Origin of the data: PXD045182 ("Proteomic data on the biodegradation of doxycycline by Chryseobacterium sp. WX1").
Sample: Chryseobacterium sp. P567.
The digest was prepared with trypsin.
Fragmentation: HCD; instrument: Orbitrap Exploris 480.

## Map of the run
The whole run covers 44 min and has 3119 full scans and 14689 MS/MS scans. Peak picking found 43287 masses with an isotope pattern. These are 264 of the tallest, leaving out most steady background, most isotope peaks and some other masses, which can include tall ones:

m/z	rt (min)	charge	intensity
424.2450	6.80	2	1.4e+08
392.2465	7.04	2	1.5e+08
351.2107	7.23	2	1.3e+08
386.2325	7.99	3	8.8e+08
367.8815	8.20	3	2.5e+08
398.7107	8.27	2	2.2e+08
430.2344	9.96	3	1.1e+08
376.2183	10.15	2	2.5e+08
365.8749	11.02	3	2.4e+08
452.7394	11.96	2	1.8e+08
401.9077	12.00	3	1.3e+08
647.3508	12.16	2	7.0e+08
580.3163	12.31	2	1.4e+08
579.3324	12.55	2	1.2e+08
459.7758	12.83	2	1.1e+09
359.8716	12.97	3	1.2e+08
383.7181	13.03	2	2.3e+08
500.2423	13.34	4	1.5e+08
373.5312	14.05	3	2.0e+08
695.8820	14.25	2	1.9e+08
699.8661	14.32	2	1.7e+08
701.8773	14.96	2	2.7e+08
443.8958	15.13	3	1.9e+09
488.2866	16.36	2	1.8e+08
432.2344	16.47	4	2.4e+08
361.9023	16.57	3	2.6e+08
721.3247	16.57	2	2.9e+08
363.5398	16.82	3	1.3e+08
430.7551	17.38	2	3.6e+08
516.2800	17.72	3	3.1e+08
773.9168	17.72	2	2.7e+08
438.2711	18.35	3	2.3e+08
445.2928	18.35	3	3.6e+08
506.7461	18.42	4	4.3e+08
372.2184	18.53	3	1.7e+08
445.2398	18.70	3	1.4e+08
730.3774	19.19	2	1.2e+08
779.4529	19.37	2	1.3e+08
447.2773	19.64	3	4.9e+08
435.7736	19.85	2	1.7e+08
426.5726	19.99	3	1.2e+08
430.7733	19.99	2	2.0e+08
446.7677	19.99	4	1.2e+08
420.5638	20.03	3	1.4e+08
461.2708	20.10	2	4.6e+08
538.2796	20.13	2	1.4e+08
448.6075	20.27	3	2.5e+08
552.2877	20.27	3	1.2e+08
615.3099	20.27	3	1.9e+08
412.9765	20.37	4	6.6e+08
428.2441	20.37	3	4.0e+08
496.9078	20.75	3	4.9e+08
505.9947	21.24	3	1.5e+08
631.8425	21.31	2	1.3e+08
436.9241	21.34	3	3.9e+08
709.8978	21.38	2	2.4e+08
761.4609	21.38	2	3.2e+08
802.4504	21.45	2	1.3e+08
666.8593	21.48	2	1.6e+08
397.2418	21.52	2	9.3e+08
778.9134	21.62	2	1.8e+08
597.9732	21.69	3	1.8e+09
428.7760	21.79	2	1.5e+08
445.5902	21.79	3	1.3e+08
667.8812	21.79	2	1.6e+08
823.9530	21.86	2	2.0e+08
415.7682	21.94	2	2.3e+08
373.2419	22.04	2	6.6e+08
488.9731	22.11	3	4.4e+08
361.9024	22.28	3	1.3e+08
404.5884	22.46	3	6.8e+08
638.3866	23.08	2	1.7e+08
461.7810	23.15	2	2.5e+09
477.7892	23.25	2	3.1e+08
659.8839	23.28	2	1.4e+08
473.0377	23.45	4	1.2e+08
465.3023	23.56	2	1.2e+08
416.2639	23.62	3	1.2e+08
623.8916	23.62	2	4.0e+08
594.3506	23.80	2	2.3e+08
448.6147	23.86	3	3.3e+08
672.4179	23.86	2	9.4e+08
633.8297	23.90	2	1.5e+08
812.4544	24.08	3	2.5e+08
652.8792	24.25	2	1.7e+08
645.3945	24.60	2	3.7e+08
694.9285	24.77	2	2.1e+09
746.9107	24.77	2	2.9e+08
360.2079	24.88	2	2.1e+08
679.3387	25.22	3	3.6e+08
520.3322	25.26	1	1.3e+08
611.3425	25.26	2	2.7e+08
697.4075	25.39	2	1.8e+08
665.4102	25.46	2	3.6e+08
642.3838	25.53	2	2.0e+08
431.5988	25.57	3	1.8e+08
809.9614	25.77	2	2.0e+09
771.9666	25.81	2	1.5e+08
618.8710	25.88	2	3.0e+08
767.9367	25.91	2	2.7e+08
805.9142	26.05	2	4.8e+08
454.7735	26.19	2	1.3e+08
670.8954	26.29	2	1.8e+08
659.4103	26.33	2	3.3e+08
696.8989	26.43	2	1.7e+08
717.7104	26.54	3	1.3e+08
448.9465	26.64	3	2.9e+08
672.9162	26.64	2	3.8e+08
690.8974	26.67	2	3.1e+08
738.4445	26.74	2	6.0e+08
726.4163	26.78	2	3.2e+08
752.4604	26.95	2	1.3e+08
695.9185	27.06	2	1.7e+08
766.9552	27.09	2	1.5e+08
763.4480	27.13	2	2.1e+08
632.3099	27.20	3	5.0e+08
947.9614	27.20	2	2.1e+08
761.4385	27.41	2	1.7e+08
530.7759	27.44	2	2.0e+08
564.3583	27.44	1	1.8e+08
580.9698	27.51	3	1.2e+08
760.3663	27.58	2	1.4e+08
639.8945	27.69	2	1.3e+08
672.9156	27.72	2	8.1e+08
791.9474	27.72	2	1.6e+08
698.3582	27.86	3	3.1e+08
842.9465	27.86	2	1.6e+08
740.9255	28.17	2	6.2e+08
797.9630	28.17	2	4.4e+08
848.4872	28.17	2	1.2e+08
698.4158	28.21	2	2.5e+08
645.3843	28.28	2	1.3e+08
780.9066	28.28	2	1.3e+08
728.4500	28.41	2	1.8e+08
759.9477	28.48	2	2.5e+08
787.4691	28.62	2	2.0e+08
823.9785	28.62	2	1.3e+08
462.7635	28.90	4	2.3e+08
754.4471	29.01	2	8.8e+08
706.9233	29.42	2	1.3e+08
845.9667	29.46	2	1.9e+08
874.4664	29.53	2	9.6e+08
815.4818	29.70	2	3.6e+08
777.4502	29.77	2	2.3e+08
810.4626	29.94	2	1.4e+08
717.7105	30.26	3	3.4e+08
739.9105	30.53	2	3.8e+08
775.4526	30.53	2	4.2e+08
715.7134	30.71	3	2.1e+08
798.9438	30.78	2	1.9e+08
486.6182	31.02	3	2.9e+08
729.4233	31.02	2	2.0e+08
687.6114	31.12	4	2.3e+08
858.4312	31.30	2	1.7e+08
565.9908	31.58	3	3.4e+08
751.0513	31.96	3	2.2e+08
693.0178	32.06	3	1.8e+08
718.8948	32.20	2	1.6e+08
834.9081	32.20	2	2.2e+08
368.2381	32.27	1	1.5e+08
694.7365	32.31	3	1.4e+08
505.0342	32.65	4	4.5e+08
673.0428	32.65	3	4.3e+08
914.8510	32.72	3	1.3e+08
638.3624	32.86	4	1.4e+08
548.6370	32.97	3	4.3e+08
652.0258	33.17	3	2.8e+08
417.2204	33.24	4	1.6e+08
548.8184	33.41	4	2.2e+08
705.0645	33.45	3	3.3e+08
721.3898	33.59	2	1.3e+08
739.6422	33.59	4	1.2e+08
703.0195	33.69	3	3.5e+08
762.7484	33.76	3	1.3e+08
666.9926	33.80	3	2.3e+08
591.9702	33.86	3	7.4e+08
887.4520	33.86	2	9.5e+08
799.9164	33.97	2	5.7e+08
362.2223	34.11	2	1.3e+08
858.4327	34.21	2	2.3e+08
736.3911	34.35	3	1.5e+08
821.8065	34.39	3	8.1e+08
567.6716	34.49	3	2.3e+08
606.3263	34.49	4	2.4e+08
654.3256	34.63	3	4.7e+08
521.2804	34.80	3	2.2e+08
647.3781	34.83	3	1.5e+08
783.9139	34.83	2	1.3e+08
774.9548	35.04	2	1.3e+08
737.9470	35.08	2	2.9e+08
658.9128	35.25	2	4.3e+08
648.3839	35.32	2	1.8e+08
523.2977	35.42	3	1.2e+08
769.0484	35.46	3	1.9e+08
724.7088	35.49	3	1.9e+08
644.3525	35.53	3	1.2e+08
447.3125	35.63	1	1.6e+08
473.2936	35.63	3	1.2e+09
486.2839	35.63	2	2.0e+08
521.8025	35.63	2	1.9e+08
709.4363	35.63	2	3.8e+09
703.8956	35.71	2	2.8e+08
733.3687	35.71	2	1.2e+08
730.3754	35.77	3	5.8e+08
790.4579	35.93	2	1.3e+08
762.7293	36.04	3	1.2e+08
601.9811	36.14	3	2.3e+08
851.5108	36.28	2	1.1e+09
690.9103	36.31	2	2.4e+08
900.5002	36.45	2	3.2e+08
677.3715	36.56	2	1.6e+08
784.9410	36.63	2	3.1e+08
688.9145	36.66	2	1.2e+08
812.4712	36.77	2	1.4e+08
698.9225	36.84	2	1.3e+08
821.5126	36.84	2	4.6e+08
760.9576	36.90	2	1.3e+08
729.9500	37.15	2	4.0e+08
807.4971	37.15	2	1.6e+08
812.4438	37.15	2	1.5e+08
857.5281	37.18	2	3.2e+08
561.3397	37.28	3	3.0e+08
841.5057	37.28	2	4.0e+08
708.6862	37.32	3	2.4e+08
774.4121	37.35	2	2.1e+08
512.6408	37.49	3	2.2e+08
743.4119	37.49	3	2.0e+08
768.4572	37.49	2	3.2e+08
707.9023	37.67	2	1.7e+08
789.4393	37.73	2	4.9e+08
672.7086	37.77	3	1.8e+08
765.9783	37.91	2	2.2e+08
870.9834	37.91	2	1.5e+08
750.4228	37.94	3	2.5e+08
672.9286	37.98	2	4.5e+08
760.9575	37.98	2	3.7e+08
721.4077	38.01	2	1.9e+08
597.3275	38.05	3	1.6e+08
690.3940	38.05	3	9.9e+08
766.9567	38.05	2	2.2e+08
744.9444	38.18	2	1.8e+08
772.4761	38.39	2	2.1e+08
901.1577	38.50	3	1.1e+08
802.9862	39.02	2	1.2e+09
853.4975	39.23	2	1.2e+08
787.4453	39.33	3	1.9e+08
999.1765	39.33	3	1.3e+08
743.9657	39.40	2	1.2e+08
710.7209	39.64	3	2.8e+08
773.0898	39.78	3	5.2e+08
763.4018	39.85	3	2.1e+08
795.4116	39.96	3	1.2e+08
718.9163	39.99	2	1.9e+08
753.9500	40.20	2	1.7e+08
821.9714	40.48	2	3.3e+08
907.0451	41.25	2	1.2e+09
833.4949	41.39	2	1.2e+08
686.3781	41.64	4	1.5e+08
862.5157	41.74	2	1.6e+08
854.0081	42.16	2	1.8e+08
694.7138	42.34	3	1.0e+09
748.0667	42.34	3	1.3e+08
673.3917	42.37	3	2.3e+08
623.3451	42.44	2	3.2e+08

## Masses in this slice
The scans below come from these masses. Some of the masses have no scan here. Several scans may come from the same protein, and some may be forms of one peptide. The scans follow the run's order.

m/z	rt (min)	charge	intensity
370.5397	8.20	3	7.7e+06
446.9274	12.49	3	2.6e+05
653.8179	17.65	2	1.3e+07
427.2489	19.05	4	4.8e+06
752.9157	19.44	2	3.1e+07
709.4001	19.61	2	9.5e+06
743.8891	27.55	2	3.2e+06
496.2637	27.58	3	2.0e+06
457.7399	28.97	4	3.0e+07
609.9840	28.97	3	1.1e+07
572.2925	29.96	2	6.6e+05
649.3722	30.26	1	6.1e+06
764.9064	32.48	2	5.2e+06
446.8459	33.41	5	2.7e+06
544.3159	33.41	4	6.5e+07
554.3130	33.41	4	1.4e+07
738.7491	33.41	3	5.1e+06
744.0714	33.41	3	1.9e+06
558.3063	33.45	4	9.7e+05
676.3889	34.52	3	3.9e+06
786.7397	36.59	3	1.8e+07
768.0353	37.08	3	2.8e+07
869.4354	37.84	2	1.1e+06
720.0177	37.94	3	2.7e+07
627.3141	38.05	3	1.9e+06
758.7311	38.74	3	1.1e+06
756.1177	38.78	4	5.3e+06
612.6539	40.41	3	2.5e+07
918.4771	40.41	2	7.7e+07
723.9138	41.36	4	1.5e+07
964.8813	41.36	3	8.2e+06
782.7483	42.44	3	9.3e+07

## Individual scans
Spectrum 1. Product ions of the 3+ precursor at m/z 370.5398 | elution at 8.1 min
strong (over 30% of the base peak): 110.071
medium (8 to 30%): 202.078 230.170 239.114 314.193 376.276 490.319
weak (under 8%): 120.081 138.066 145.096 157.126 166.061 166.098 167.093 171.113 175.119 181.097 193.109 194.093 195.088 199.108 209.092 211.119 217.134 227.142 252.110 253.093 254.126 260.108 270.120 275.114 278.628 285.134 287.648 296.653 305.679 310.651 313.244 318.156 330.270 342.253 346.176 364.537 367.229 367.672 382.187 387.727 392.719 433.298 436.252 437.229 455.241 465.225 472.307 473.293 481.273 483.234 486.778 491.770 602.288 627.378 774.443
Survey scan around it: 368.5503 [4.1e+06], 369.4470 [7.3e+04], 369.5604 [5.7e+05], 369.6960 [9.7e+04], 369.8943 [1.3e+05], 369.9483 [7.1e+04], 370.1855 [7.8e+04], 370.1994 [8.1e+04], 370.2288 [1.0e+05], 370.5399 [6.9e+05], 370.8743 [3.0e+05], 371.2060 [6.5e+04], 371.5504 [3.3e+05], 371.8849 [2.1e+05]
Putative peptide: HTPFHNK[+229.1629] - very high
Source protein: Elongation factor Tu (tuf, A0A0N0ZV85, Chryseobacterium indologenes)
Fragment assignments:
y1: 376.276
y2: 490.319
y3: 627.378
y3 2+: 314.193
y4: 774.443
y4 2+: 387.727
y5 2+: 436.252
y6 2+: 486.778
b2: 239.114
b4: 483.234
b5 2+: 310.651
b6 2+: 367.672
y2-H2O: 472.307
y2-NH3: 473.293
y3-NH3 2+: 305.679
b3-H2O: 318.156
b4-H2O: 465.225
b5-H2O: 602.288
a2: 211.119
a4: 455.241
precursor-H2O 3+: 364.537
internal TP-CO: 171.113
internal TP-H2O: 181.097
internal TP: 199.108
internal HN: 252.110
internal FH: 285.134
internal TPF: 346.176
internal PFH: 382.187
H immonium: 110.071
F immonium: 120.081
tag ion: 230.170

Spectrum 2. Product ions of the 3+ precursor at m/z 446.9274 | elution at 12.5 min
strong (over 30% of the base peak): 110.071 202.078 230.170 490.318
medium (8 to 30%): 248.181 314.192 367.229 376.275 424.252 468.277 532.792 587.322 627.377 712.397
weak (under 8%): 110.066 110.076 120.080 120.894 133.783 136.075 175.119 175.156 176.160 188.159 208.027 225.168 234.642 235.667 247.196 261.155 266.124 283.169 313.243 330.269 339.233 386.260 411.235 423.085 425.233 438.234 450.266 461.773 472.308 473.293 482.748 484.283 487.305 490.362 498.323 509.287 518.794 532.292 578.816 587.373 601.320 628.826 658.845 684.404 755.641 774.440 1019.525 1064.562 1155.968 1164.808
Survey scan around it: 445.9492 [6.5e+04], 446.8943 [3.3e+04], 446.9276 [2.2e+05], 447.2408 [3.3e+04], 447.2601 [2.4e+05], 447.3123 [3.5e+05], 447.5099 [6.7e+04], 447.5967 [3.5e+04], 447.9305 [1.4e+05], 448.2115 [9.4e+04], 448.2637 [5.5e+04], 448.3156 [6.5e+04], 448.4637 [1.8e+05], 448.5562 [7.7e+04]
Relative to scan 1, this peptide measures about 229.16 Da heavier. The peaks in common include scan 1's y1, y2, y3, y3 2+ and y4. Moved by the same mass, divided by the ion's charge: scan 1's b2 to 468.277, b4 to 712.397, b5 2+ to 425.233.
Putative peptide: [+229.1629]-HTPFHNK[+229.1629] - very high
Source protein: Elongation factor Tu (tuf, A0A0N0ZV85, Chryseobacterium indologenes)
Fragment assignments:
y1: 376.275
y2: 490.318
y3: 627.377
y3 2+: 314.192
y4: 774.440
b1: 367.229
b2: 468.277
b2 2+: 234.642
b3 2+: 283.169
b4: 712.397
b5 2+: 425.233
y2-H2O: 472.308
y2-NH3: 473.293
b2-H2O: 450.266
a1: 339.233
a4: 684.404
H immonium: 110.071
F immonium: 120.080
tag ion: 230.170

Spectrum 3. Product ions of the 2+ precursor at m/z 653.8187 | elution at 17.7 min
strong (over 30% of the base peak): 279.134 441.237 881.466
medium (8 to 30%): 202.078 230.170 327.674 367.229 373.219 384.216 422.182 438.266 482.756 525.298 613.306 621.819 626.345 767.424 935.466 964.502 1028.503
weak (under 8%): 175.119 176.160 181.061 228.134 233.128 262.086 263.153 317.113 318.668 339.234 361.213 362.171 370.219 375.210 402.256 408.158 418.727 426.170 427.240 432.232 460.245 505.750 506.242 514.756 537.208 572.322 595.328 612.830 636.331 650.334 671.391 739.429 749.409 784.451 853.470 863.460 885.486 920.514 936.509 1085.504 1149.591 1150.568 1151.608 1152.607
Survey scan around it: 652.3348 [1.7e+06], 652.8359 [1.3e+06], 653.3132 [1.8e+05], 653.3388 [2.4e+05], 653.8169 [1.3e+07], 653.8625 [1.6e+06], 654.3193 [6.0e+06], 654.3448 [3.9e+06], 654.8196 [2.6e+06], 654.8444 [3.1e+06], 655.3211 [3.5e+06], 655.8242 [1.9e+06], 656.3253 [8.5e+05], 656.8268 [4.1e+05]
Putative peptide: [+229.1629]-HASELNM[+15.9949]PY - very high
Source protein: Small ribosomal subunit protein uS2 (rpsB, A0A411DHX8, Chryseobacterium indologenes)
Fragment assignments:
y2: 279.134
y3: 426.170
b1: 367.229
b2: 438.266
b3: 525.298
b4 2+: 327.674
b5: 767.424
b5 2+: 384.216
b6: 881.466
b6 2+: 441.237
b7: 1028.503
b7 2+: 514.756
y3-CH4SO: 362.171
y3-H2O: 408.158
b4-H2O: 636.331
b4-H2O 2+: 318.668
b5-H2O: 749.409
b5-H2O 2+: 375.210
b6-H2O: 863.460
b6-H2O 2+: 432.232
b7-CH4SO: 964.502
b7-H2O 2+: 505.750
b7-NH3 2+: 506.242
a1: 339.234
a5: 739.429
a6: 853.470
precursor-CH4SO 2+: 621.819
internal LN: 228.134
internal NM[+15.9949]: 262.086
tag ion: 230.170

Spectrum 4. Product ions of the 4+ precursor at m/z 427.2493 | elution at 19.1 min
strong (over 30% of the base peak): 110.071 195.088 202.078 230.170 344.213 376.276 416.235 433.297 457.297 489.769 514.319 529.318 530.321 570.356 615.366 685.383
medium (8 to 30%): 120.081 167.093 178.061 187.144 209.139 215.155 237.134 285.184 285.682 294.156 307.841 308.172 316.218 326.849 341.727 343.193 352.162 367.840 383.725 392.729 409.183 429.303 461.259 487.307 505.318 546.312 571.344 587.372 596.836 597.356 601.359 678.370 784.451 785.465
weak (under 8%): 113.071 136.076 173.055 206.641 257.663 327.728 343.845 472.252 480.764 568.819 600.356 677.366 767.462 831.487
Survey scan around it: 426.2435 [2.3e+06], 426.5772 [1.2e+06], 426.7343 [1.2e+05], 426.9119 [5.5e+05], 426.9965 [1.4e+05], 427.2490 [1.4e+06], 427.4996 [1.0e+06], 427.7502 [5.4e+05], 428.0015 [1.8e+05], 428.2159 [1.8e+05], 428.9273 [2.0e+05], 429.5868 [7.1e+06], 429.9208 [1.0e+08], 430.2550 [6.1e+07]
Putative peptide: [+229.1629]-NIGTIGHVDHGK[+229.1629] - very high
Source protein: Elongation factor Tu (tuf, A0A0N0ZV85, Chryseobacterium indologenes)
Fragment assignments:
y1: 376.276
y2: 433.297
y3: 570.356
y3 2+: 285.682
y4: 685.383
y4 2+: 343.193
y5: 784.451
y5 2+: 392.729
y6 2+: 461.259
y6 3+: 307.841
y7 2+: 489.769
y7 3+: 326.849
y8 2+: 546.312
y9 2+: 596.836
b1: 344.213
b2: 457.297
b3: 514.319
b4: 615.366
b6: 785.465
b9 2+: 568.819
y5-H2O 2+: 383.725
y7-H2O 2+: 480.764
b4-H2O: 597.356
b6-H2O: 767.462
a1: 316.218
a2: 429.303
a4: 587.372
internal GH-CO: 167.093
internal GH: 195.088
internal HV-CO: 209.139
internal HV: 237.134
internal GHV: 294.156
internal IGH: 308.172
internal HVD: 352.162
internal GHVD: 409.183
H immonium: 110.071
tag ion: 230.170

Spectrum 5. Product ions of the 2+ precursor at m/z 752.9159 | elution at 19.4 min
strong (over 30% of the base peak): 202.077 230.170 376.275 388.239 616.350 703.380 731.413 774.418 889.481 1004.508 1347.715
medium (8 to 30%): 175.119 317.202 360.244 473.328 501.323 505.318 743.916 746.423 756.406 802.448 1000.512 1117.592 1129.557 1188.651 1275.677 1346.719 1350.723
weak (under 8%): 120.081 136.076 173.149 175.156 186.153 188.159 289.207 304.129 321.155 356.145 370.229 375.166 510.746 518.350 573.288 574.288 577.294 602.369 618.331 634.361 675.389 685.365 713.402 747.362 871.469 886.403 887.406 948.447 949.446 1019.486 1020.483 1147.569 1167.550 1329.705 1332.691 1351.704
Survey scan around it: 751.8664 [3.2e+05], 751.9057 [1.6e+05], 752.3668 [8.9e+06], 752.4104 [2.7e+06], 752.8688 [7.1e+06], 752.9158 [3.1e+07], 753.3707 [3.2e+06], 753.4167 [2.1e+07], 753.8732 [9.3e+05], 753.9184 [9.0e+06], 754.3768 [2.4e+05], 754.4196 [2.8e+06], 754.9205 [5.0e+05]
Putative peptide: [+229.1629]-SAIDSAPEEK[+229.1629] - very high
Source protein: a variant or close relative of Elongation factor Tu (tuf, A0A0N0ZV85, Chryseobacterium indologenes)
Fragment assignments:
y1: 376.275
y2: 505.318
y3: 634.361
y4: 731.413
y5: 802.448
y6: 889.481
y7: 1004.508
y8: 1117.592
b1: 317.202
b2: 388.239
b3: 501.323
b4: 616.350
b5: 703.380
b6: 774.418
b7: 871.469
b8: 1000.512
b9: 1129.557
y4-H2O: 713.402
b2-H2O: 370.229
b5-H2O: 685.365
b6-H2O: 756.406
a1: 289.207
a2: 360.244
a3: 473.328
a5: 675.389
a6: 746.423
precursor-H2O 2+: 743.916
internal PEE: 356.145
tag ion: 230.170

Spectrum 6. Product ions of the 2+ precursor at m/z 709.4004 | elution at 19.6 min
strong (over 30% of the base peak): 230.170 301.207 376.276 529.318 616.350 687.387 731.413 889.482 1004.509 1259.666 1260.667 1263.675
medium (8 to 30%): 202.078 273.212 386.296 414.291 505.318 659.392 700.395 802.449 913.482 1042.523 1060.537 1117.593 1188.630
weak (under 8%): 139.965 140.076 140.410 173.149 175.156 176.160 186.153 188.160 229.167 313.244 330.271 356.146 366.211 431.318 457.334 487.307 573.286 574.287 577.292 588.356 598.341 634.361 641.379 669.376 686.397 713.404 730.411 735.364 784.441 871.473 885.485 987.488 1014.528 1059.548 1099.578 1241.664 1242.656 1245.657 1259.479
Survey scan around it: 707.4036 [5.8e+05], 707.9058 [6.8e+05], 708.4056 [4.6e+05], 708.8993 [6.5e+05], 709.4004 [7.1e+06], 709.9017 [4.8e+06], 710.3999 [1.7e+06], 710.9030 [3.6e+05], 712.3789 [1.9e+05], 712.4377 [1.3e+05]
Relative to scan 5, the neutral mass is about 87.03 Da lighter. Recurring here: scan 5's y1, y2, y3, y4, y5, y6, y7 and y8. Shifted by that mass: that scan's b2 to 301.207 (b1 here), b3 to 414.291 (b2 here), b4 to 529.318 (b3 here), b5 to 616.350 (b4 here), b6 to 687.387 (b5 here).
Putative peptide: [+229.1629]-AIDSAPEEK[+229.1629] - very high
Source protein: a variant or close relative of Elongation factor Tu (tuf, A0A0N0ZV85, Chryseobacterium indologenes)
Fragment assignments:
y1: 376.276
y2: 505.318
y3: 634.361
y4: 731.413
y4 2+: 366.211
y5: 802.449
y6: 889.482
y7: 1004.509
y8: 1117.593
b1: 301.207
b2: 414.291
b3: 529.318
b4: 616.350
b5: 687.387
b6: 784.441
b7: 913.482
b8: 1042.523
y2-H2O: 487.307
y4-H2O: 713.404
y6-H2O: 871.473
y7-NH3: 987.488
y8-H2O: 1099.578
b4-H2O: 598.341
b5-H2O: 669.376
a1: 273.212
a2: 386.296
a4: 588.356
a5: 659.392
a7: 885.485
a8: 1014.528
precursor-H2O 2+: 700.395
internal PEE: 356.146
tag ion: 230.170

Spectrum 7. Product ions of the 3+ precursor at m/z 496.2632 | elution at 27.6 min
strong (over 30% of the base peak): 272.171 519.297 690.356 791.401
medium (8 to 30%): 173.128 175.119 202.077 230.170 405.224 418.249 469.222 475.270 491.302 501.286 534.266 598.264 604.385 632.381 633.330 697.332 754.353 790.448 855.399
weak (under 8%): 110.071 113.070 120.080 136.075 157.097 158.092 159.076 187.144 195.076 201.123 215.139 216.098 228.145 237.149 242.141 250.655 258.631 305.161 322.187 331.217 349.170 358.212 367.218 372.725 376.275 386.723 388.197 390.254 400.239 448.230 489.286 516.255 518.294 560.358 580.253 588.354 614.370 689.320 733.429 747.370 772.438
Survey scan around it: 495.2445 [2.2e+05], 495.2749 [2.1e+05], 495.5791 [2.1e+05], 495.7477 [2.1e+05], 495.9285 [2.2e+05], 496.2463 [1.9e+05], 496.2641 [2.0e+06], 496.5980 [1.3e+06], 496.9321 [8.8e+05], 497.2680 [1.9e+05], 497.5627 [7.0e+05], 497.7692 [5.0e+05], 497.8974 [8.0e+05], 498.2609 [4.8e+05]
Putative peptide: [+229.1629]-TSTITGVEM[+15.9949]FR - very high
Source protein: Elongation factor Tu (tuf, A0A0N0ZV85, Chryseobacterium indologenes)
Fragment assignments:
y1: 175.119
y2: 322.187
y3: 469.222
y4: 598.264
y5: 697.332
y5 2+: 349.170
y6: 754.353
y7: 855.399
b1: 331.217
b2: 418.249
b3: 519.297
b4: 632.381
b5: 733.429
b6: 790.448
y1-NH3: 158.092
y2-NH3: 305.161
y3-CH4SO: 405.224
y4-CH4SO: 534.266
y4-H2O: 580.253
y5-CH4SO: 633.330
y6-CH4SO: 690.356
y7-CH4SO: 791.401
b2-H2O: 400.239
b3-H2O: 501.286
b4-H2O: 614.370
b6-H2O: 772.438
a2: 390.254
a3: 491.302
a4: 604.385
internal GV: 157.097
internal TG: 159.076
internal TI-CO: 187.144
internal TI: 215.139
F immonium: 120.080
tag ion: 230.170

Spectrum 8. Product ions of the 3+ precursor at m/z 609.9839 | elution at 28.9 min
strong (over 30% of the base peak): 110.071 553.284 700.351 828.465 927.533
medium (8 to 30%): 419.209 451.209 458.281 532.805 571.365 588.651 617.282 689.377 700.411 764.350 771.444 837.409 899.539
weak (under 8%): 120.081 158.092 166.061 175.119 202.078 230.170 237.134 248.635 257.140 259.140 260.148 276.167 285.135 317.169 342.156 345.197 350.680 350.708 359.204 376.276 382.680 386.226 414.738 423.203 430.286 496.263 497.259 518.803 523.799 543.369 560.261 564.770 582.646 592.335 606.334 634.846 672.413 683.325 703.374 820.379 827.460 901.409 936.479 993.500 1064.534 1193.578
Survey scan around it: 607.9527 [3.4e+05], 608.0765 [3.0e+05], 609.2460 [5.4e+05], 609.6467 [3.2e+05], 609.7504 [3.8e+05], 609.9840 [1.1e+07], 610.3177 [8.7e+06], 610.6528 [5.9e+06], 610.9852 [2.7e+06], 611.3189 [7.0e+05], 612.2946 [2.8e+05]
Putative peptide: [+229.1629]-DLLEAGVHFGHM[+15.9949]TR - very high
Source protein: Small ribosomal subunit protein uS2 (rpsB, A0A411DHX8, Chryseobacterium indologenes)
Fragment assignments:
y1: 175.119
y2: 276.167
y3: 423.203
y4: 560.261
y5: 617.282
y6: 764.350
y6 2+: 382.680
y7: 901.409
y7 2+: 451.209
y10 2+: 564.770
b1: 345.197
b2: 458.281
b3: 571.365
b4: 700.411
b5: 771.444
b6: 828.465
b7: 927.533
b8 2+: 532.805
b9 2+: 606.334
b10 2+: 634.846
b11 2+: 703.374
y1-NH3: 158.092
y2-NH3: 259.140
y3-CH4SO: 359.204
y4-CH4SO: 496.263
y5-CH4SO: 553.284
y6-CH4SO: 700.351
y6-CH4SO 2+: 350.680
y7-CH4SO: 837.409
y7-CH4SO 2+: 419.209
y8-CH4SO: 936.479
y9-CH4SO: 993.500
y10-CH4SO: 1064.534
y11-CH4SO: 1193.578
b8-H2O 2+: 523.799
a2: 430.286
a3: 543.369
a4: 672.413
a7: 899.539
precursor-CH4SO 3+: 588.651
internal VH: 237.134
internal HF-CO: 257.140
internal HF: 285.135
internal HFG: 342.156
H immonium: 110.071
F immonium: 120.081
tag ion: 230.170

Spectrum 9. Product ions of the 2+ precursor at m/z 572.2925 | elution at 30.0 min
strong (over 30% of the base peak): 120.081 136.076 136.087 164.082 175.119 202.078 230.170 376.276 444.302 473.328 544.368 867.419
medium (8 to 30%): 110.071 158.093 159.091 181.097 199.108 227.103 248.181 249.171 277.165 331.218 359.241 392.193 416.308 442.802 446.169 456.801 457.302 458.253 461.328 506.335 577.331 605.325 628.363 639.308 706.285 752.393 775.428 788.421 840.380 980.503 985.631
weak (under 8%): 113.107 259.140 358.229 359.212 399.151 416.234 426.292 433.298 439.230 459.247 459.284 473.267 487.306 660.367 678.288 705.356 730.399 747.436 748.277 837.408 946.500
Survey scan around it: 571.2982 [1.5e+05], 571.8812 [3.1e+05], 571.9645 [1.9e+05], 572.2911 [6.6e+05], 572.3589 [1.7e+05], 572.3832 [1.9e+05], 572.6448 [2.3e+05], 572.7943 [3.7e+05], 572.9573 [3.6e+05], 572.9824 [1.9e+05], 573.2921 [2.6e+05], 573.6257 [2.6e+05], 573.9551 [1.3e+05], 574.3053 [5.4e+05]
Putative peptide: no peptide assigned

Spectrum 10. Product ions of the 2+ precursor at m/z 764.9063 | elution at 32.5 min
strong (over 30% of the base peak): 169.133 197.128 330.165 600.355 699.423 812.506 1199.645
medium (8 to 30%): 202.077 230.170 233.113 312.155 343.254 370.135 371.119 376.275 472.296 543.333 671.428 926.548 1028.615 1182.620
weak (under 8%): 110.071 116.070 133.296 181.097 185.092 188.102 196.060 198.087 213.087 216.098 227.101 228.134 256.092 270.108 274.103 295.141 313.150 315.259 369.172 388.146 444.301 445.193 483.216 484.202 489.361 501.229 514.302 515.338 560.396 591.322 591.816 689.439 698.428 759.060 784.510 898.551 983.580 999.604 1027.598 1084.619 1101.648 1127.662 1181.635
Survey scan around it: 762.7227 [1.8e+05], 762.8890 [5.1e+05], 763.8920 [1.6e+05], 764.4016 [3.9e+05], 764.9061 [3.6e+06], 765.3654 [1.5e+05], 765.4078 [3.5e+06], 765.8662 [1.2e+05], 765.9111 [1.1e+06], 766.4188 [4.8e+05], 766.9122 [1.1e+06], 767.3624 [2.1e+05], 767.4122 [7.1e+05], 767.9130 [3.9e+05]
Putative peptide: [+229.1629]-IEAGVINTGDPVD - very high
Source protein: Elongation factor Tu (tuf, A0A0N0ZV85, Chryseobacterium indologenes)
Fragment assignments:
y2: 233.113
y3: 330.165
y4: 445.193
b1: 343.254
b2: 472.296
b3: 543.333
b4: 600.355
b5: 699.423
b6: 812.506
b7: 926.548
b8: 1027.598
b9: 1084.619
b10: 1199.645
y3-H2O: 312.155
y5-H2O: 484.202
b10-H2O: 1181.635
b10-NH3: 1182.620
a1: 315.259
a2: 444.301
a3: 515.338
a5: 671.428
a6: 784.510
a7: 898.551
a8: 999.604
internal PV-CO: 169.133
internal DP-CO: 185.092
internal NT-CO: 188.102
internal PV: 197.128
internal NT-H2O: 198.087
internal DP: 213.087
internal NT: 216.098
internal IN: 228.134
internal TGD-H2O: 256.092
internal GDP: 270.108
internal TGD: 274.103
internal NTGD: 388.146
tag ion: 230.170

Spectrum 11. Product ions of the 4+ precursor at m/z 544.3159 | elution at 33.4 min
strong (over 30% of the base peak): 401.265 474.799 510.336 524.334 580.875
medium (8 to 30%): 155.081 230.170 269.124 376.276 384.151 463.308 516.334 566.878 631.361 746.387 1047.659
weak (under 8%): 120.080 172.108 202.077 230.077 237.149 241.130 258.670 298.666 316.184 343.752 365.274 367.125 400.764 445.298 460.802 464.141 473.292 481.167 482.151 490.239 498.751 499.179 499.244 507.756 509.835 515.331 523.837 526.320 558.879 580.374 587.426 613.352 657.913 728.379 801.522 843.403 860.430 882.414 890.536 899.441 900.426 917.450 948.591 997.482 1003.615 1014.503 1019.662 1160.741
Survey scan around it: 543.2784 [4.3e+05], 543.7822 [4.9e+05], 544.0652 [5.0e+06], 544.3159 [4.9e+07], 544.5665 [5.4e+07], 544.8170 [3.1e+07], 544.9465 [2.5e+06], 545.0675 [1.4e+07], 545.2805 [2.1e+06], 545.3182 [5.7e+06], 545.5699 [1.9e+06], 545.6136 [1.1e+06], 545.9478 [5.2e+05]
Putative peptide: [+229.1629]-K[+229.1629]VDFVIPGNDDAS[-18.0106]K[+229.1629] - moderate
Source protein: Small ribosomal subunit protein uS2 (rpsB, A0A411DHX8, Chryseobacterium indologenes), if the peptide is right
Fragment assignments:
y1: 376.276
y2: 445.298
y3: 516.334
y3 2+: 258.670
y4: 631.361
y4 2+: 316.184
y5: 746.387
y6: 860.430
y7: 917.450
y8: 1014.503
y8 2+: 507.756
b1: 587.426
b2 2+: 343.752
b3: 801.522
b3 2+: 401.265
b4: 948.591
b4 2+: 474.799
b5: 1047.659
b5 2+: 524.334
b6: 1160.741
b6 2+: 580.875
b8 2+: 657.913
y4-H2O: 613.352
y5-H2O: 728.379
y6-NH3: 843.403
y7-H2O: 899.441
y7-NH3: 900.426
y8-NH3: 997.482
y8-H2O 2+: 498.751
y8-NH3 2+: 499.244
b5-H2O 2+: 515.331
a5: 1019.662
internal PG: 155.081
internal ND: 230.077
internal PGN: 269.124
internal PGND: 384.151
internal PGNDD: 499.179
F immonium: 120.080
tag ion: 230.170

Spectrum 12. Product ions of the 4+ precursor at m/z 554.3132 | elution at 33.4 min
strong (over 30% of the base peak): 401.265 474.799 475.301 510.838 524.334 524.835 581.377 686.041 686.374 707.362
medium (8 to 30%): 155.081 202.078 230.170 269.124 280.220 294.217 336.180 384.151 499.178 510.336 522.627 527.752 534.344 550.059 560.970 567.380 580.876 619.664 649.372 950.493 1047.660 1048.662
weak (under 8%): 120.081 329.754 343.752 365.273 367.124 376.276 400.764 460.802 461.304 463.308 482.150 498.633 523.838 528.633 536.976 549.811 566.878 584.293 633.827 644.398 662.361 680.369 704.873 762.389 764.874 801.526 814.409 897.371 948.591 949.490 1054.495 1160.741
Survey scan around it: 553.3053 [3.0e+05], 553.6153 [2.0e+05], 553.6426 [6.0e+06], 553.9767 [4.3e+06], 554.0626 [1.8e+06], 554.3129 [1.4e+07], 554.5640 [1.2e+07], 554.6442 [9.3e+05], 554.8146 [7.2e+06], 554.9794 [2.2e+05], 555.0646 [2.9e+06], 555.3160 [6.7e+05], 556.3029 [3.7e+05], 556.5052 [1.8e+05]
Putative peptide: [+229.1629]-K[+229.1629]VDFVIPGNDDASK[+229.1629] with a sodium ion in place of a proton (+21.982 Da) (unlocalised) - high
Source protein: Small ribosomal subunit protein uS2 (rpsB, A0A411DHX8, Chryseobacterium indologenes)
Fragment assignments:
y1: 376.276
y2: 463.308
y3: 534.344
y4 2+: 336.180
y8: 1054.495
y8 2+: 527.752
y9 2+: 584.293
y10 2+: 633.827
y11 2+: 707.362
y12 2+: 764.874
y13 2+: 814.409
b1 2+: 294.217
b2 2+: 343.752
b3: 801.526
b3 2+: 401.265
b4: 948.591
b4 2+: 474.799
b5: 1047.660
b5 2+: 524.334
b6: 1160.741
b6 2+: 580.876
precursor-H2O 4+: 549.811
precursor-NH3 4+: 550.059
internal PGN: 269.124
internal PGND: 384.151
F immonium: 120.081
tag ion: 230.170
b5 isotope: 1048.662

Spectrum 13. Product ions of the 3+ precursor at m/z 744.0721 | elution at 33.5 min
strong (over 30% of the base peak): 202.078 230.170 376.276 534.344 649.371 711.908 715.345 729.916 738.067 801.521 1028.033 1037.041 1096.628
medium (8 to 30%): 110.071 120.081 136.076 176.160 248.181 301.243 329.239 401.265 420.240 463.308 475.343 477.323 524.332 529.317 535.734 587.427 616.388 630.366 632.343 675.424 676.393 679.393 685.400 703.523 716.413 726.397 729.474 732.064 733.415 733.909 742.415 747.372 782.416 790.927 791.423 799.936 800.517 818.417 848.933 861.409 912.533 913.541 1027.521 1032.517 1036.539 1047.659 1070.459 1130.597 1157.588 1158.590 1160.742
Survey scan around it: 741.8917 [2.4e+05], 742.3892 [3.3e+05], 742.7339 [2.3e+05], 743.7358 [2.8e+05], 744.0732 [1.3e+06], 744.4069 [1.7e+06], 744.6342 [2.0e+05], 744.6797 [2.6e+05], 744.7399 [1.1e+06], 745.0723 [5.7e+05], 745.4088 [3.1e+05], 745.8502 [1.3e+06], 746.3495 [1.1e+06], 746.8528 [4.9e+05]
Compared with scan 12, this peptide measures about 15.97 Da heavier. Recurring here: scan 12's b3, b3 2+, b5, b5 2+, b6, y1, y2 and y3. Shifted by that mass, divided by the ion's charge: scan 12's y8 to 1070.459, y8 2+ to 535.734, y11 2+ to 715.345.
Putative peptide: [+229.1629]-K[+229.1629]VDFVIPGNDDASK[+229.1629], carrying a calcium ion in place of two protons (+37.947 Da) at an undetermined site - high
Source protein: Small ribosomal subunit protein uS2 (rpsB, A0A411DHX8, Chryseobacterium indologenes)
Fragment assignments:
y1: 376.276
y2: 463.308
y3: 534.344
y4: 649.371
y8: 1070.459
y8 2+: 535.734
y11 2+: 715.345
b1: 587.427
b3: 801.521
b3 2+: 401.265
b5: 1047.659
b5 2+: 524.332
b6: 1160.742
b10 2+: 791.423
b11 2+: 848.933
y4-NH3: 632.343
b10-H2O 2+: 782.416
precursor-H2O 3+: 738.067
F immonium: 120.081
tag ion: 230.170

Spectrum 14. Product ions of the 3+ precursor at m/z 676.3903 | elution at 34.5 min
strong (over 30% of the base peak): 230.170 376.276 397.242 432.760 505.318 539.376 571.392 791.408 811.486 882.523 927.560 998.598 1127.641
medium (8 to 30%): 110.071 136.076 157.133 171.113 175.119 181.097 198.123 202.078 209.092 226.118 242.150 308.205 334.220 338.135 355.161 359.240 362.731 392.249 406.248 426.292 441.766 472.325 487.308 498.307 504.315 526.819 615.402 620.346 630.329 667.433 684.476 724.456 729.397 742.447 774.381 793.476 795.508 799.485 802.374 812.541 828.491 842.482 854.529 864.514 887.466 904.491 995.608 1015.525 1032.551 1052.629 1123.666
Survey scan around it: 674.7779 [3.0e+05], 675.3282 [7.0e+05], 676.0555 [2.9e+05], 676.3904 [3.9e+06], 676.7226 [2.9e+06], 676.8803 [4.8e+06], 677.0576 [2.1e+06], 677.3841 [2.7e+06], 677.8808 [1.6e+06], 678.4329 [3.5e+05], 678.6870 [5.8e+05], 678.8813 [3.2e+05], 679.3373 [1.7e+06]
Putative peptide: [+229.1629]-PVIQGSALGALNGDEK[+229.1629] - very high
Source protein: Elongation factor Tu (tuf, A0A0N0ZV85, Chryseobacterium indologenes)
Fragment assignments:
y1: 376.276
y2: 505.318
y3: 620.346
y5: 791.408
y6: 904.491
y8: 1032.551
b2: 426.292
b3: 539.376
b4: 667.433
b5: 724.456
b6: 811.486
b7: 882.523
b8: 995.608
b9: 1052.629
b10: 1123.666
y2-H2O: 487.308
y5-NH3: 774.381
y6-NH3: 887.466
y8-NH3: 1015.525
b6-H2O: 793.476
b7-H2O: 864.514
a7: 854.529
internal LG: 171.113
internal IQ: 242.150
tag ion: 230.170

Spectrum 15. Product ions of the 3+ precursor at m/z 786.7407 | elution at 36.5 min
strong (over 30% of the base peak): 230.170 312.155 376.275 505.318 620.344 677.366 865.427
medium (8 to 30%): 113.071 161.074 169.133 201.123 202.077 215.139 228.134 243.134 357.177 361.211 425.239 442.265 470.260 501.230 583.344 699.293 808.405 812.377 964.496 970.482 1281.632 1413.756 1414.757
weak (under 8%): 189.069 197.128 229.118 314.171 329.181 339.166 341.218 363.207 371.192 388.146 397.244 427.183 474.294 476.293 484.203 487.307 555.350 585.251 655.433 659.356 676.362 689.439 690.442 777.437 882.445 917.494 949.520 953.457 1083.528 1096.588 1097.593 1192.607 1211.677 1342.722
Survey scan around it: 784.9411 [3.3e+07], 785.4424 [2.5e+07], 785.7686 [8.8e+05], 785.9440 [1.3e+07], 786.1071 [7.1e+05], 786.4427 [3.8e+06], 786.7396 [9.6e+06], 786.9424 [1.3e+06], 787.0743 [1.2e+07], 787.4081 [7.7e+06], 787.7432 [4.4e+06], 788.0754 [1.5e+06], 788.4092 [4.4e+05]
Putative peptide: IEAGVINTGDPVDIVGMGDEK[+229.1629] - very high
Source protein: Elongation factor Tu (tuf, A0A0N0ZV85, Chryseobacterium indologenes)
Fragment assignments:
y1: 376.275
y2: 505.318
y3: 620.344
y4: 677.366
y5: 808.405
y6: 865.427
y7: 964.496
y9: 1192.607
b2: 243.134
b3: 314.171
b4: 371.192
b5: 470.260
b6: 583.344
b10: 970.482
b13: 1281.632
y2-H2O: 487.307
y4-H2O: 659.356
b10-NH3: 953.457
a2: 215.139
a5: 442.265
a6: 555.350
internal GM-CO: 161.074
internal PV-CO: 169.133
internal GM: 189.069
internal PV: 197.128
internal DI-CO: 201.123
internal IN: 228.134
internal DI: 229.118
internal DPV: 312.155
internal INT: 329.181
internal AGVI: 341.218
internal EAGV: 357.177
internal NTGD: 388.146
internal PVDI: 425.239
internal DPVD: 427.183
tag ion: 230.170

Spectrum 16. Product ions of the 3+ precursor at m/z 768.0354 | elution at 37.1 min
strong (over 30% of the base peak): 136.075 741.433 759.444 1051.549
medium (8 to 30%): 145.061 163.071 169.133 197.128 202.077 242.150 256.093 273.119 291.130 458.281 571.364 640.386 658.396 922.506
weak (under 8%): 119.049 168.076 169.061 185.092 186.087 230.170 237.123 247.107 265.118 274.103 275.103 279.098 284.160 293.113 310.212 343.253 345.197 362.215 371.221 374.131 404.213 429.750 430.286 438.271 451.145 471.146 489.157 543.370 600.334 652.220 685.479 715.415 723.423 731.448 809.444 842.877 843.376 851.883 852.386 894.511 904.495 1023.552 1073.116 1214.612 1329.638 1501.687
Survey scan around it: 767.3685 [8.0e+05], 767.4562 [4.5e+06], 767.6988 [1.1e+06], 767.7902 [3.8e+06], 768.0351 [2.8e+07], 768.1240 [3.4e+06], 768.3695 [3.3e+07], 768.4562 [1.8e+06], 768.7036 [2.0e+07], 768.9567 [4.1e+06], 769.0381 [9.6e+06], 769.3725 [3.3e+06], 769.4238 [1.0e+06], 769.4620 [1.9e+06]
Putative peptide: [+229.1629]-DLLSTYEYDGDNSPVIQGS - very high
Source protein: Elongation factor Tu (tuf, A0A0N0ZV85, Chryseobacterium indologenes)
Fragment assignments:
y2: 163.071
y3: 291.130
y4: 404.213
y6: 600.334
b1: 345.197
b2: 458.281
b3: 571.364
b4: 658.396
b5: 759.444
b6: 922.506
b7: 1051.549
b8: 1214.612
b9: 1329.638
b11: 1501.687
y2-H2O: 145.061
y3-H2O: 273.119
y3-NH3: 274.103
b4-H2O: 640.386
b5-H2O: 741.433
b6-H2O: 904.495
a2: 430.286
a3: 543.370
a5: 731.448
a6: 894.511
a7: 1023.552
internal PV-CO: 169.133
internal SP: 185.092
internal QG: 186.087
internal PV: 197.128
internal TY-CO: 237.123
internal IQ: 242.150
internal TY-H2O: 247.107
internal TY: 265.118
internal YE-H2O: 275.103
internal YD: 279.098
internal SPV: 284.160
internal YE: 293.113
internal PVI: 310.212
internal GDNS: 374.131
internal PVIQ: 438.271
internal YDGD: 451.145
Y immonium: 136.075
tag ion: 230.170

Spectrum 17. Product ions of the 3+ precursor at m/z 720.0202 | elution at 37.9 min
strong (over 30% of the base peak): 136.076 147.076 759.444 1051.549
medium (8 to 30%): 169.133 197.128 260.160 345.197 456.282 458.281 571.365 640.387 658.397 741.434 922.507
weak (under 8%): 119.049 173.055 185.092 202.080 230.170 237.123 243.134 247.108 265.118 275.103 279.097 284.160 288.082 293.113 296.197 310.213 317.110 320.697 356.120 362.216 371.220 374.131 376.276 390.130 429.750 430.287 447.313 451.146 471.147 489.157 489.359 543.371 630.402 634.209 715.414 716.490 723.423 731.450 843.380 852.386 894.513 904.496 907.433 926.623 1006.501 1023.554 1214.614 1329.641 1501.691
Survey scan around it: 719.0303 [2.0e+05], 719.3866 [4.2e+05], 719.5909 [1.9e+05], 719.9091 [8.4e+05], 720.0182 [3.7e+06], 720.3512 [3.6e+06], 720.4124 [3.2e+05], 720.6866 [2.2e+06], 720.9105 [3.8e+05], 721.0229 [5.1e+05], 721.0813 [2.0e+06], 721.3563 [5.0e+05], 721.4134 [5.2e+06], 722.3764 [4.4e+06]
Relative to scan 16, this peptide measures about 144.05 Da lighter. Shared peaks include scan 16's b3, b4, b5, b6, b7, b8, b9 and b11. Shifted by that mass: scan 16's y4 to 260.160 (y2 here), y6 to 456.282 (y4 here).
Putative peptide: [+229.1629]-DLLSTYEYDGDNSPVIQ - very high
Source protein: Elongation factor Tu (tuf, A0A0N0ZV85, Chryseobacterium indologenes)
Fragment assignments:
y1: 147.076
y2: 260.160
y4: 456.282
b1: 345.197
b2: 458.281
b3: 571.365
b4: 658.397
b5: 759.444
b6: 922.507
b7: 1051.549
b8: 1214.614
b9: 1329.641
b11: 1501.691
y2-NH3: 243.134
b4-H2O: 640.387
b5-H2O: 741.434
b6-H2O: 904.496
a2: 430.287
a3: 543.371
a4: 630.402
a5: 731.450
a6: 894.513
a7: 1023.554
internal PV-CO: 169.133
internal DG: 173.055
internal SP: 185.092
internal PV: 197.128
internal TY-CO: 237.123
internal TY-H2O: 247.108
internal TY: 265.118
internal YE-H2O: 275.103
internal YD: 279.097
internal SPV: 284.160
internal DGD: 288.082
internal YE: 293.113
internal PVI: 310.213
internal DNS: 317.110
internal GDNS: 374.131
internal YDGD: 451.146
Y immonium: 136.076
tag ion: 230.170

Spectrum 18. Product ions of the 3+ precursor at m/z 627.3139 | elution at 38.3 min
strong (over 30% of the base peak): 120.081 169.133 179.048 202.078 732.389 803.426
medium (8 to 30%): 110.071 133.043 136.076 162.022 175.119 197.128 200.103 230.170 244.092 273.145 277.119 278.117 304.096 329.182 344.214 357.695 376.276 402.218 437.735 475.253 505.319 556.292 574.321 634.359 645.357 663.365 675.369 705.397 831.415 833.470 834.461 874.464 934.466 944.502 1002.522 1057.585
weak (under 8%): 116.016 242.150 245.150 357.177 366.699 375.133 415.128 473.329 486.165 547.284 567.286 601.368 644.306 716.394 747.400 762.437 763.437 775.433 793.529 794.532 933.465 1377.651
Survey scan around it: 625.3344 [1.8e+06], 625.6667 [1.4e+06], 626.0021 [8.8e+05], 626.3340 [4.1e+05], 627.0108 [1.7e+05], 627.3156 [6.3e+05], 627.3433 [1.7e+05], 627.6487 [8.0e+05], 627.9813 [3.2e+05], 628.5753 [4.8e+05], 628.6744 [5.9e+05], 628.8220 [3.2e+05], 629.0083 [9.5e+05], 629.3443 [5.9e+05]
Putative peptide: [+229.1629]-NMVTGAAQMDGAILVC[+57.0215] - very high
Source protein: Elongation factor Tu (tuf, A0A0N0ZV85, Chryseobacterium indologenes)
Fragment assignments:
y1: 179.048
y2: 278.117
b1: 344.214
b2: 475.253
b3: 574.321
b4: 675.369
b5: 732.389
b6: 803.426
b7: 874.464
b8: 1002.522
a6: 775.433
internal GAA: 200.103
internal GAI: 242.150
internal DGA: 244.092
internal MDG: 304.096
internal VTGA: 329.182
internal DGAI: 357.177
internal QMD: 375.133
C(cam) immonium: 133.043
tag ion: 230.170

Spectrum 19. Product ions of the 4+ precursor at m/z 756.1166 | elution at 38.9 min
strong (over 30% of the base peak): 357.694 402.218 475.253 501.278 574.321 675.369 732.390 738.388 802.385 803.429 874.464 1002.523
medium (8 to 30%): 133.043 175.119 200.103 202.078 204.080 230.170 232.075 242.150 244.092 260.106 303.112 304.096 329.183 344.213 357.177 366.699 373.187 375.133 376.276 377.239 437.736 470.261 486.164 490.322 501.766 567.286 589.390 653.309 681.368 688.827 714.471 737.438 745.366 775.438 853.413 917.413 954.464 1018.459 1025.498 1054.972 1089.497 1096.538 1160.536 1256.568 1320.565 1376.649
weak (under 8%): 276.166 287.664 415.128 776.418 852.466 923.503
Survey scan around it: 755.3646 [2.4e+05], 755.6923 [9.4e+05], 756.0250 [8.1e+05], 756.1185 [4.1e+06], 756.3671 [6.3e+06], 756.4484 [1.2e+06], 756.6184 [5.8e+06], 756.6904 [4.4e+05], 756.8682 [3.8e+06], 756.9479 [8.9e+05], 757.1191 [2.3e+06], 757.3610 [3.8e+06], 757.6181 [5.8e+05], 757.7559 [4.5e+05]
Against scan 18, this peptide measures about 1141.52 Da heavier. Recurring here: scan 18's b1, b2, b3, b4, b5, b6, b7 and b8. Moved by the same mass: that scan's y1 to 1320.565 (y12 here).
Putative peptide: [+229.1629]-NMVTGAAQMDGAILVC[+57.0215]AATDGPM[+15.9949]PQTR - very high
Source protein: Elongation factor Tu (tuf, A0A0N0ZV85, Chryseobacterium indologenes)
Fragment assignments:
y1: 175.119
y2: 276.166
y4: 501.278
y6: 745.366
y6 2+: 373.187
y7: 802.385
y8: 917.413
y9: 1018.459
y10: 1089.497
y11: 1160.536
y12: 1320.565
b1: 344.213
b2: 475.253
b3: 574.321
b4: 675.369
b5: 732.390
b6: 803.429
b7: 874.464
b8: 1002.523
b12: 1376.649
y6-CH4SO: 681.368
y7-CH4SO: 738.388
y8-CH4SO: 853.413
y9-CH4SO: 954.464
y10-CH4SO: 1025.498
y11-CH4SO: 1096.538
y12-CH4SO: 1256.568
a6: 775.438
internal AQ: 200.103
internal C[+57.0215]A-CO: 204.080
internal C[+57.0215]A: 232.075
internal GAI: 242.150
internal DGA: 244.092
internal QM: 260.106
internal C[+57.0215]AA: 303.112
internal MDG: 304.096
internal VTGA: 329.183
internal DGAI: 357.177
internal QMD: 375.133
C(cam) immonium: 133.043
tag ion: 230.170

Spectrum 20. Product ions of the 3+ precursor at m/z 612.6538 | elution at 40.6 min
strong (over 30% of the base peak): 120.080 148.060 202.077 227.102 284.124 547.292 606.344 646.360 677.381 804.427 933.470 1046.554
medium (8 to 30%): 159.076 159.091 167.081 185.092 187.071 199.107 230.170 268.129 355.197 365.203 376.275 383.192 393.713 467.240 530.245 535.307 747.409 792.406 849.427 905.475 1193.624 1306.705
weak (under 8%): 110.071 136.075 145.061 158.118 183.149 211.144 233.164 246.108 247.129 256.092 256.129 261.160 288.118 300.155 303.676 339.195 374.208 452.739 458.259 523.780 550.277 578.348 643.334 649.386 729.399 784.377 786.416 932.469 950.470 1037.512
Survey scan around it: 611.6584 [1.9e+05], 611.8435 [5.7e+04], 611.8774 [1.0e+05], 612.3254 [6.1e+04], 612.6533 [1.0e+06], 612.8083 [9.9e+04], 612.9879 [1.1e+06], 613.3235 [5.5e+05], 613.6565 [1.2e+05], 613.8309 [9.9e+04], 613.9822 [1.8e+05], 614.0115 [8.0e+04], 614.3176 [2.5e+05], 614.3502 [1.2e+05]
Putative peptide: [+229.1629]-TTDVTGEIFLPEGVE - very high
Source protein: Elongation factor Tu (tuf, A0A0N0ZV85, Chryseobacterium indologenes)
Fragment assignments:
y1: 148.060
y2: 247.129
y5: 530.245
y6: 643.334
b3: 547.292
b4: 646.360
b5: 747.409
b6: 804.427
b7: 933.470
b8: 1046.554
b9: 1193.624
b10: 1306.705
b5-H2O: 729.399
b6-H2O: 786.416
a7: 905.475
internal TG: 159.076
internal LP-CO: 183.149
internal GE: 187.071
internal PE-CO: 199.107
internal LP: 211.144
internal PE: 227.102
internal IF-CO: 233.164
internal IF: 261.160
internal PEG: 284.124
internal TGE: 288.118
internal GEI: 300.155
internal PEGV: 383.192
F immonium: 120.080
tag ion: 230.170

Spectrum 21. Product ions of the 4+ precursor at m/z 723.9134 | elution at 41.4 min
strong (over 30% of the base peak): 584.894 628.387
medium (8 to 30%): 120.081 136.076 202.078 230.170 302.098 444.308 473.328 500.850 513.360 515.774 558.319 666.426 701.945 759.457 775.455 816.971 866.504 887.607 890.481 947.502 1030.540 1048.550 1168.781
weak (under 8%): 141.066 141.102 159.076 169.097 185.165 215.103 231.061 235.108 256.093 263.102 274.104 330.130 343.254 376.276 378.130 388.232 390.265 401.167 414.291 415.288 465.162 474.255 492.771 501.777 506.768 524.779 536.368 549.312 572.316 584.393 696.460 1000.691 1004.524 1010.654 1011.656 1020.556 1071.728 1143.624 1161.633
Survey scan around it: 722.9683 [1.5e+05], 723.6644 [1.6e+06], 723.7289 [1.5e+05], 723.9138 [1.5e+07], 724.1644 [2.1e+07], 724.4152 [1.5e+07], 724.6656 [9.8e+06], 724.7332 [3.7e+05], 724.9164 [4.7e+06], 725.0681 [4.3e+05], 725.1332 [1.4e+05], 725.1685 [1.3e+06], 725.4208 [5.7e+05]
Putative peptide: [+229.1629]-IAVDFDGTIVDDAYPAIGK[+229.1629]PK[+229.1629] - very high
Source protein: Hydrolase (EU348_21480, A0A411DTB7, Chryseobacterium indologenes)
Fragment assignments:
y1: 376.276
y2: 473.328
y4: 887.607
y4 2+: 444.308
y5: 1000.691
y5 2+: 500.850
y6: 1071.728
y6 2+: 536.368
y7: 1168.781
y7 2+: 584.894
y7 3+: 390.265
y8 2+: 666.426
y9 2+: 701.945
y10 2+: 759.457
y11 2+: 816.971
y12 2+: 866.504
b1: 343.254
b2: 414.291
b3: 513.360
b4: 628.387
b5: 775.455
b6: 890.481
b7: 947.502
b8: 1048.550
b9: 1161.633
b8-H2O: 1030.540
b9-H2O: 1143.624
a8: 1020.556
internal GT-H2O: 141.066
internal PA-CO: 141.102
internal GT: 159.076
internal PA: 169.097
internal VD: 215.103
internal DD: 231.061
internal AY: 235.108
internal DGT-H2O: 256.093
internal DF: 263.102
internal DGT: 274.104
internal DDA: 302.098
internal VDD: 330.130
internal DFD: 378.130
internal VDDA: 401.167
internal GK[+229.1629]: 415.288
internal DDAY: 465.162
internal PAIGK[+229.1629]: 696.460
F immonium: 120.081
Y immonium: 136.076
tag ion: 230.170

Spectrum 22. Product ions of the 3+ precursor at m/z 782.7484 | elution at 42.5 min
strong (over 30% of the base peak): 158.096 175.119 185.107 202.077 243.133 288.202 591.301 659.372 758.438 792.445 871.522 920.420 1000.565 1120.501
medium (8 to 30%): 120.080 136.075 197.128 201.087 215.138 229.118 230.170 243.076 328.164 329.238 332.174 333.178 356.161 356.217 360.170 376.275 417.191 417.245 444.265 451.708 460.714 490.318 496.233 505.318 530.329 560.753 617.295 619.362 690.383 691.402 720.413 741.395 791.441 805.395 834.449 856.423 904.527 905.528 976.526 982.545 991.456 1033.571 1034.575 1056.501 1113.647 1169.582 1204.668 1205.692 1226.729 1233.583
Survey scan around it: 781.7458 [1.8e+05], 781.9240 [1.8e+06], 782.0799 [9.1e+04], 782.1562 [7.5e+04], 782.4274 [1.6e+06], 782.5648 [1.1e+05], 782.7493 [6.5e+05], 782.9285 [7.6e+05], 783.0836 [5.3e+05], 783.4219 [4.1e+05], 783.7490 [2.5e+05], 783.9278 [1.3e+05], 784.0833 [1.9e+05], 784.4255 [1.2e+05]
Putative peptide: [+229.1629]-VDM[+15.9949]VDDAELLELVELELR - very high
Source protein: Elongation factor Tu (tuf, A0A0N0ZV85, Chryseobacterium indologenes)
Fragment assignments:
y1: 175.119
y2: 288.202
y3: 417.245
y4: 530.329
y5: 659.372
y6: 758.438
y7: 871.522
y8: 1000.565
y9: 1113.647
y10: 1226.729
b1: 329.238
b2: 444.265
b3: 591.301
b5: 805.395
b6: 920.420
b7: 991.456
b8: 1120.501
b9: 1233.583
y8-H2O: 982.545
b5-CH4SO: 741.395
b6-CH4SO: 856.423
b8-CH4SO: 1056.501
b9-CH4SO: 1169.582
internal AE: 201.087
internal EL-CO: 215.138
internal VE: 229.118
internal EL: 243.133
internal ELL: 356.217
tag ion: 230.170

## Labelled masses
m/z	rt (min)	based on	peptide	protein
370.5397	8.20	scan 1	HTPFHNK[+229.1629]	tuf
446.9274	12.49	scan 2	[+229.1629]-HTPFHNK[+229.1629]	tuf
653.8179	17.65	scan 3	[+229.1629]-HASELNM[+15.9949]PY	rpsB
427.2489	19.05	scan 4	[+229.1629]-NIGTIGHVDHGK[+229.1629]	tuf
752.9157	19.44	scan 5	[+229.1629]-SAIDSAPEEK[+229.1629]	a variant or close relative of tuf
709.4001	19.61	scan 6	[+229.1629]-AIDSAPEEK[+229.1629]	a variant or close relative of tuf
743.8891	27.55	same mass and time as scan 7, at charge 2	[+229.1629]-TSTITGVEM[+15.9949]FR	tuf
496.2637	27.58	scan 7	[+229.1629]-TSTITGVEM[+15.9949]FR	tuf
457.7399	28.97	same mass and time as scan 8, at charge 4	[+229.1629]-DLLEAGVHFGHM[+15.9949]TR	rpsB
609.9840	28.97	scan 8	[+229.1629]-DLLEAGVHFGHM[+15.9949]TR	rpsB
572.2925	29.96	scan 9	unlabelled	-
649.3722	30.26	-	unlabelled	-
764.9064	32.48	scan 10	[+229.1629]-IEAGVINTGDPVD	tuf
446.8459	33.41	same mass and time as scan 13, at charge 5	[+229.1629]-K[+229.1629]VDFVIPGNDDASK[+229.1629] with a calcium ion in place of two protons (+37.947 Da); the site is not settled	rpsB
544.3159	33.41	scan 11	[+229.1629]-K[+229.1629]VDFVIPGNDDAS[-18.0106]K[+229.1629] (uncertain)	rpsB, if the peptide is right
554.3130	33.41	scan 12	[+229.1629]-K[+229.1629]VDFVIPGNDDASK[+229.1629] with a sodium ion in place of a proton (+21.982 Da); the site is not settled	rpsB
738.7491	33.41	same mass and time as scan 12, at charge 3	[+229.1629]-K[+229.1629]VDFVIPGNDDASK[+229.1629] and a sodium ion in place of a proton (+21.982 Da), position not fixed by the fragments	rpsB
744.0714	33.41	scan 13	[+229.1629]-K[+229.1629]VDFVIPGNDDASK[+229.1629] plus a calcium ion in place of two protons (+37.947 Da), site not determined	rpsB
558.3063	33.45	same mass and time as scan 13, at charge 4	[+229.1629]-K[+229.1629]VDFVIPGNDDASK[+229.1629] and a calcium ion in place of two protons (+37.947 Da), position not fixed by the fragments	rpsB
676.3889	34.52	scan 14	[+229.1629]-PVIQGSALGALNGDEK[+229.1629]	tuf
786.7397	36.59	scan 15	IEAGVINTGDPVDIVGMGDEK[+229.1629]	tuf
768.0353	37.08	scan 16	[+229.1629]-DLLSTYEYDGDNSPVIQGS	tuf
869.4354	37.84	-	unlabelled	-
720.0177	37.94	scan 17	[+229.1629]-DLLSTYEYDGDNSPVIQ	tuf
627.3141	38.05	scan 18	[+229.1629]-NMVTGAAQMDGAILVC[+57.0215]	tuf
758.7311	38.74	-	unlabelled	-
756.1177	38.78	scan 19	[+229.1629]-NMVTGAAQMDGAILVC[+57.0215]AATDGPM[+15.9949]PQTR	tuf
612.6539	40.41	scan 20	[+229.1629]-TTDVTGEIFLPEGVE	tuf
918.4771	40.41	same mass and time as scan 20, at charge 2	[+229.1629]-TTDVTGEIFLPEGVE	tuf
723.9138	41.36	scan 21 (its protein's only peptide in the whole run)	[+229.1629]-IAVDFDGTIVDDAYPAIGK[+229.1629]PK[+229.1629]	Hydrolase (A0A411DTB7) (rests on one peptide)
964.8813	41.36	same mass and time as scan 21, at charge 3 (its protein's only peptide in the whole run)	[+229.1629]-IAVDFDGTIVDDAYPAIGK[+229.1629]PK[+229.1629]	Hydrolase (A0A411DTB7) (rests on one peptide)
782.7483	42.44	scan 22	[+229.1629]-VDM[+15.9949]VDDAELLELVELELR	tuf

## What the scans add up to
- Scans 1, 2, 4, 5, 6, 7, 10, 14, 15, 16, 17, 18, 19, 20 and 22: 14 peptides of Elongation factor Tu (tuf, A0A0N0ZV85, Chryseobacterium indologenes) or of its close relatives.
- Scans 3, 8, 12 and 13: 3 peptides of Small ribosomal subunit protein uS2 (rpsB, A0A411DHX8, Chryseobacterium indologenes). These scans cover residues 8-21, 83-91 and 195-208 of its 253 residues. Scan 11 may belong here too.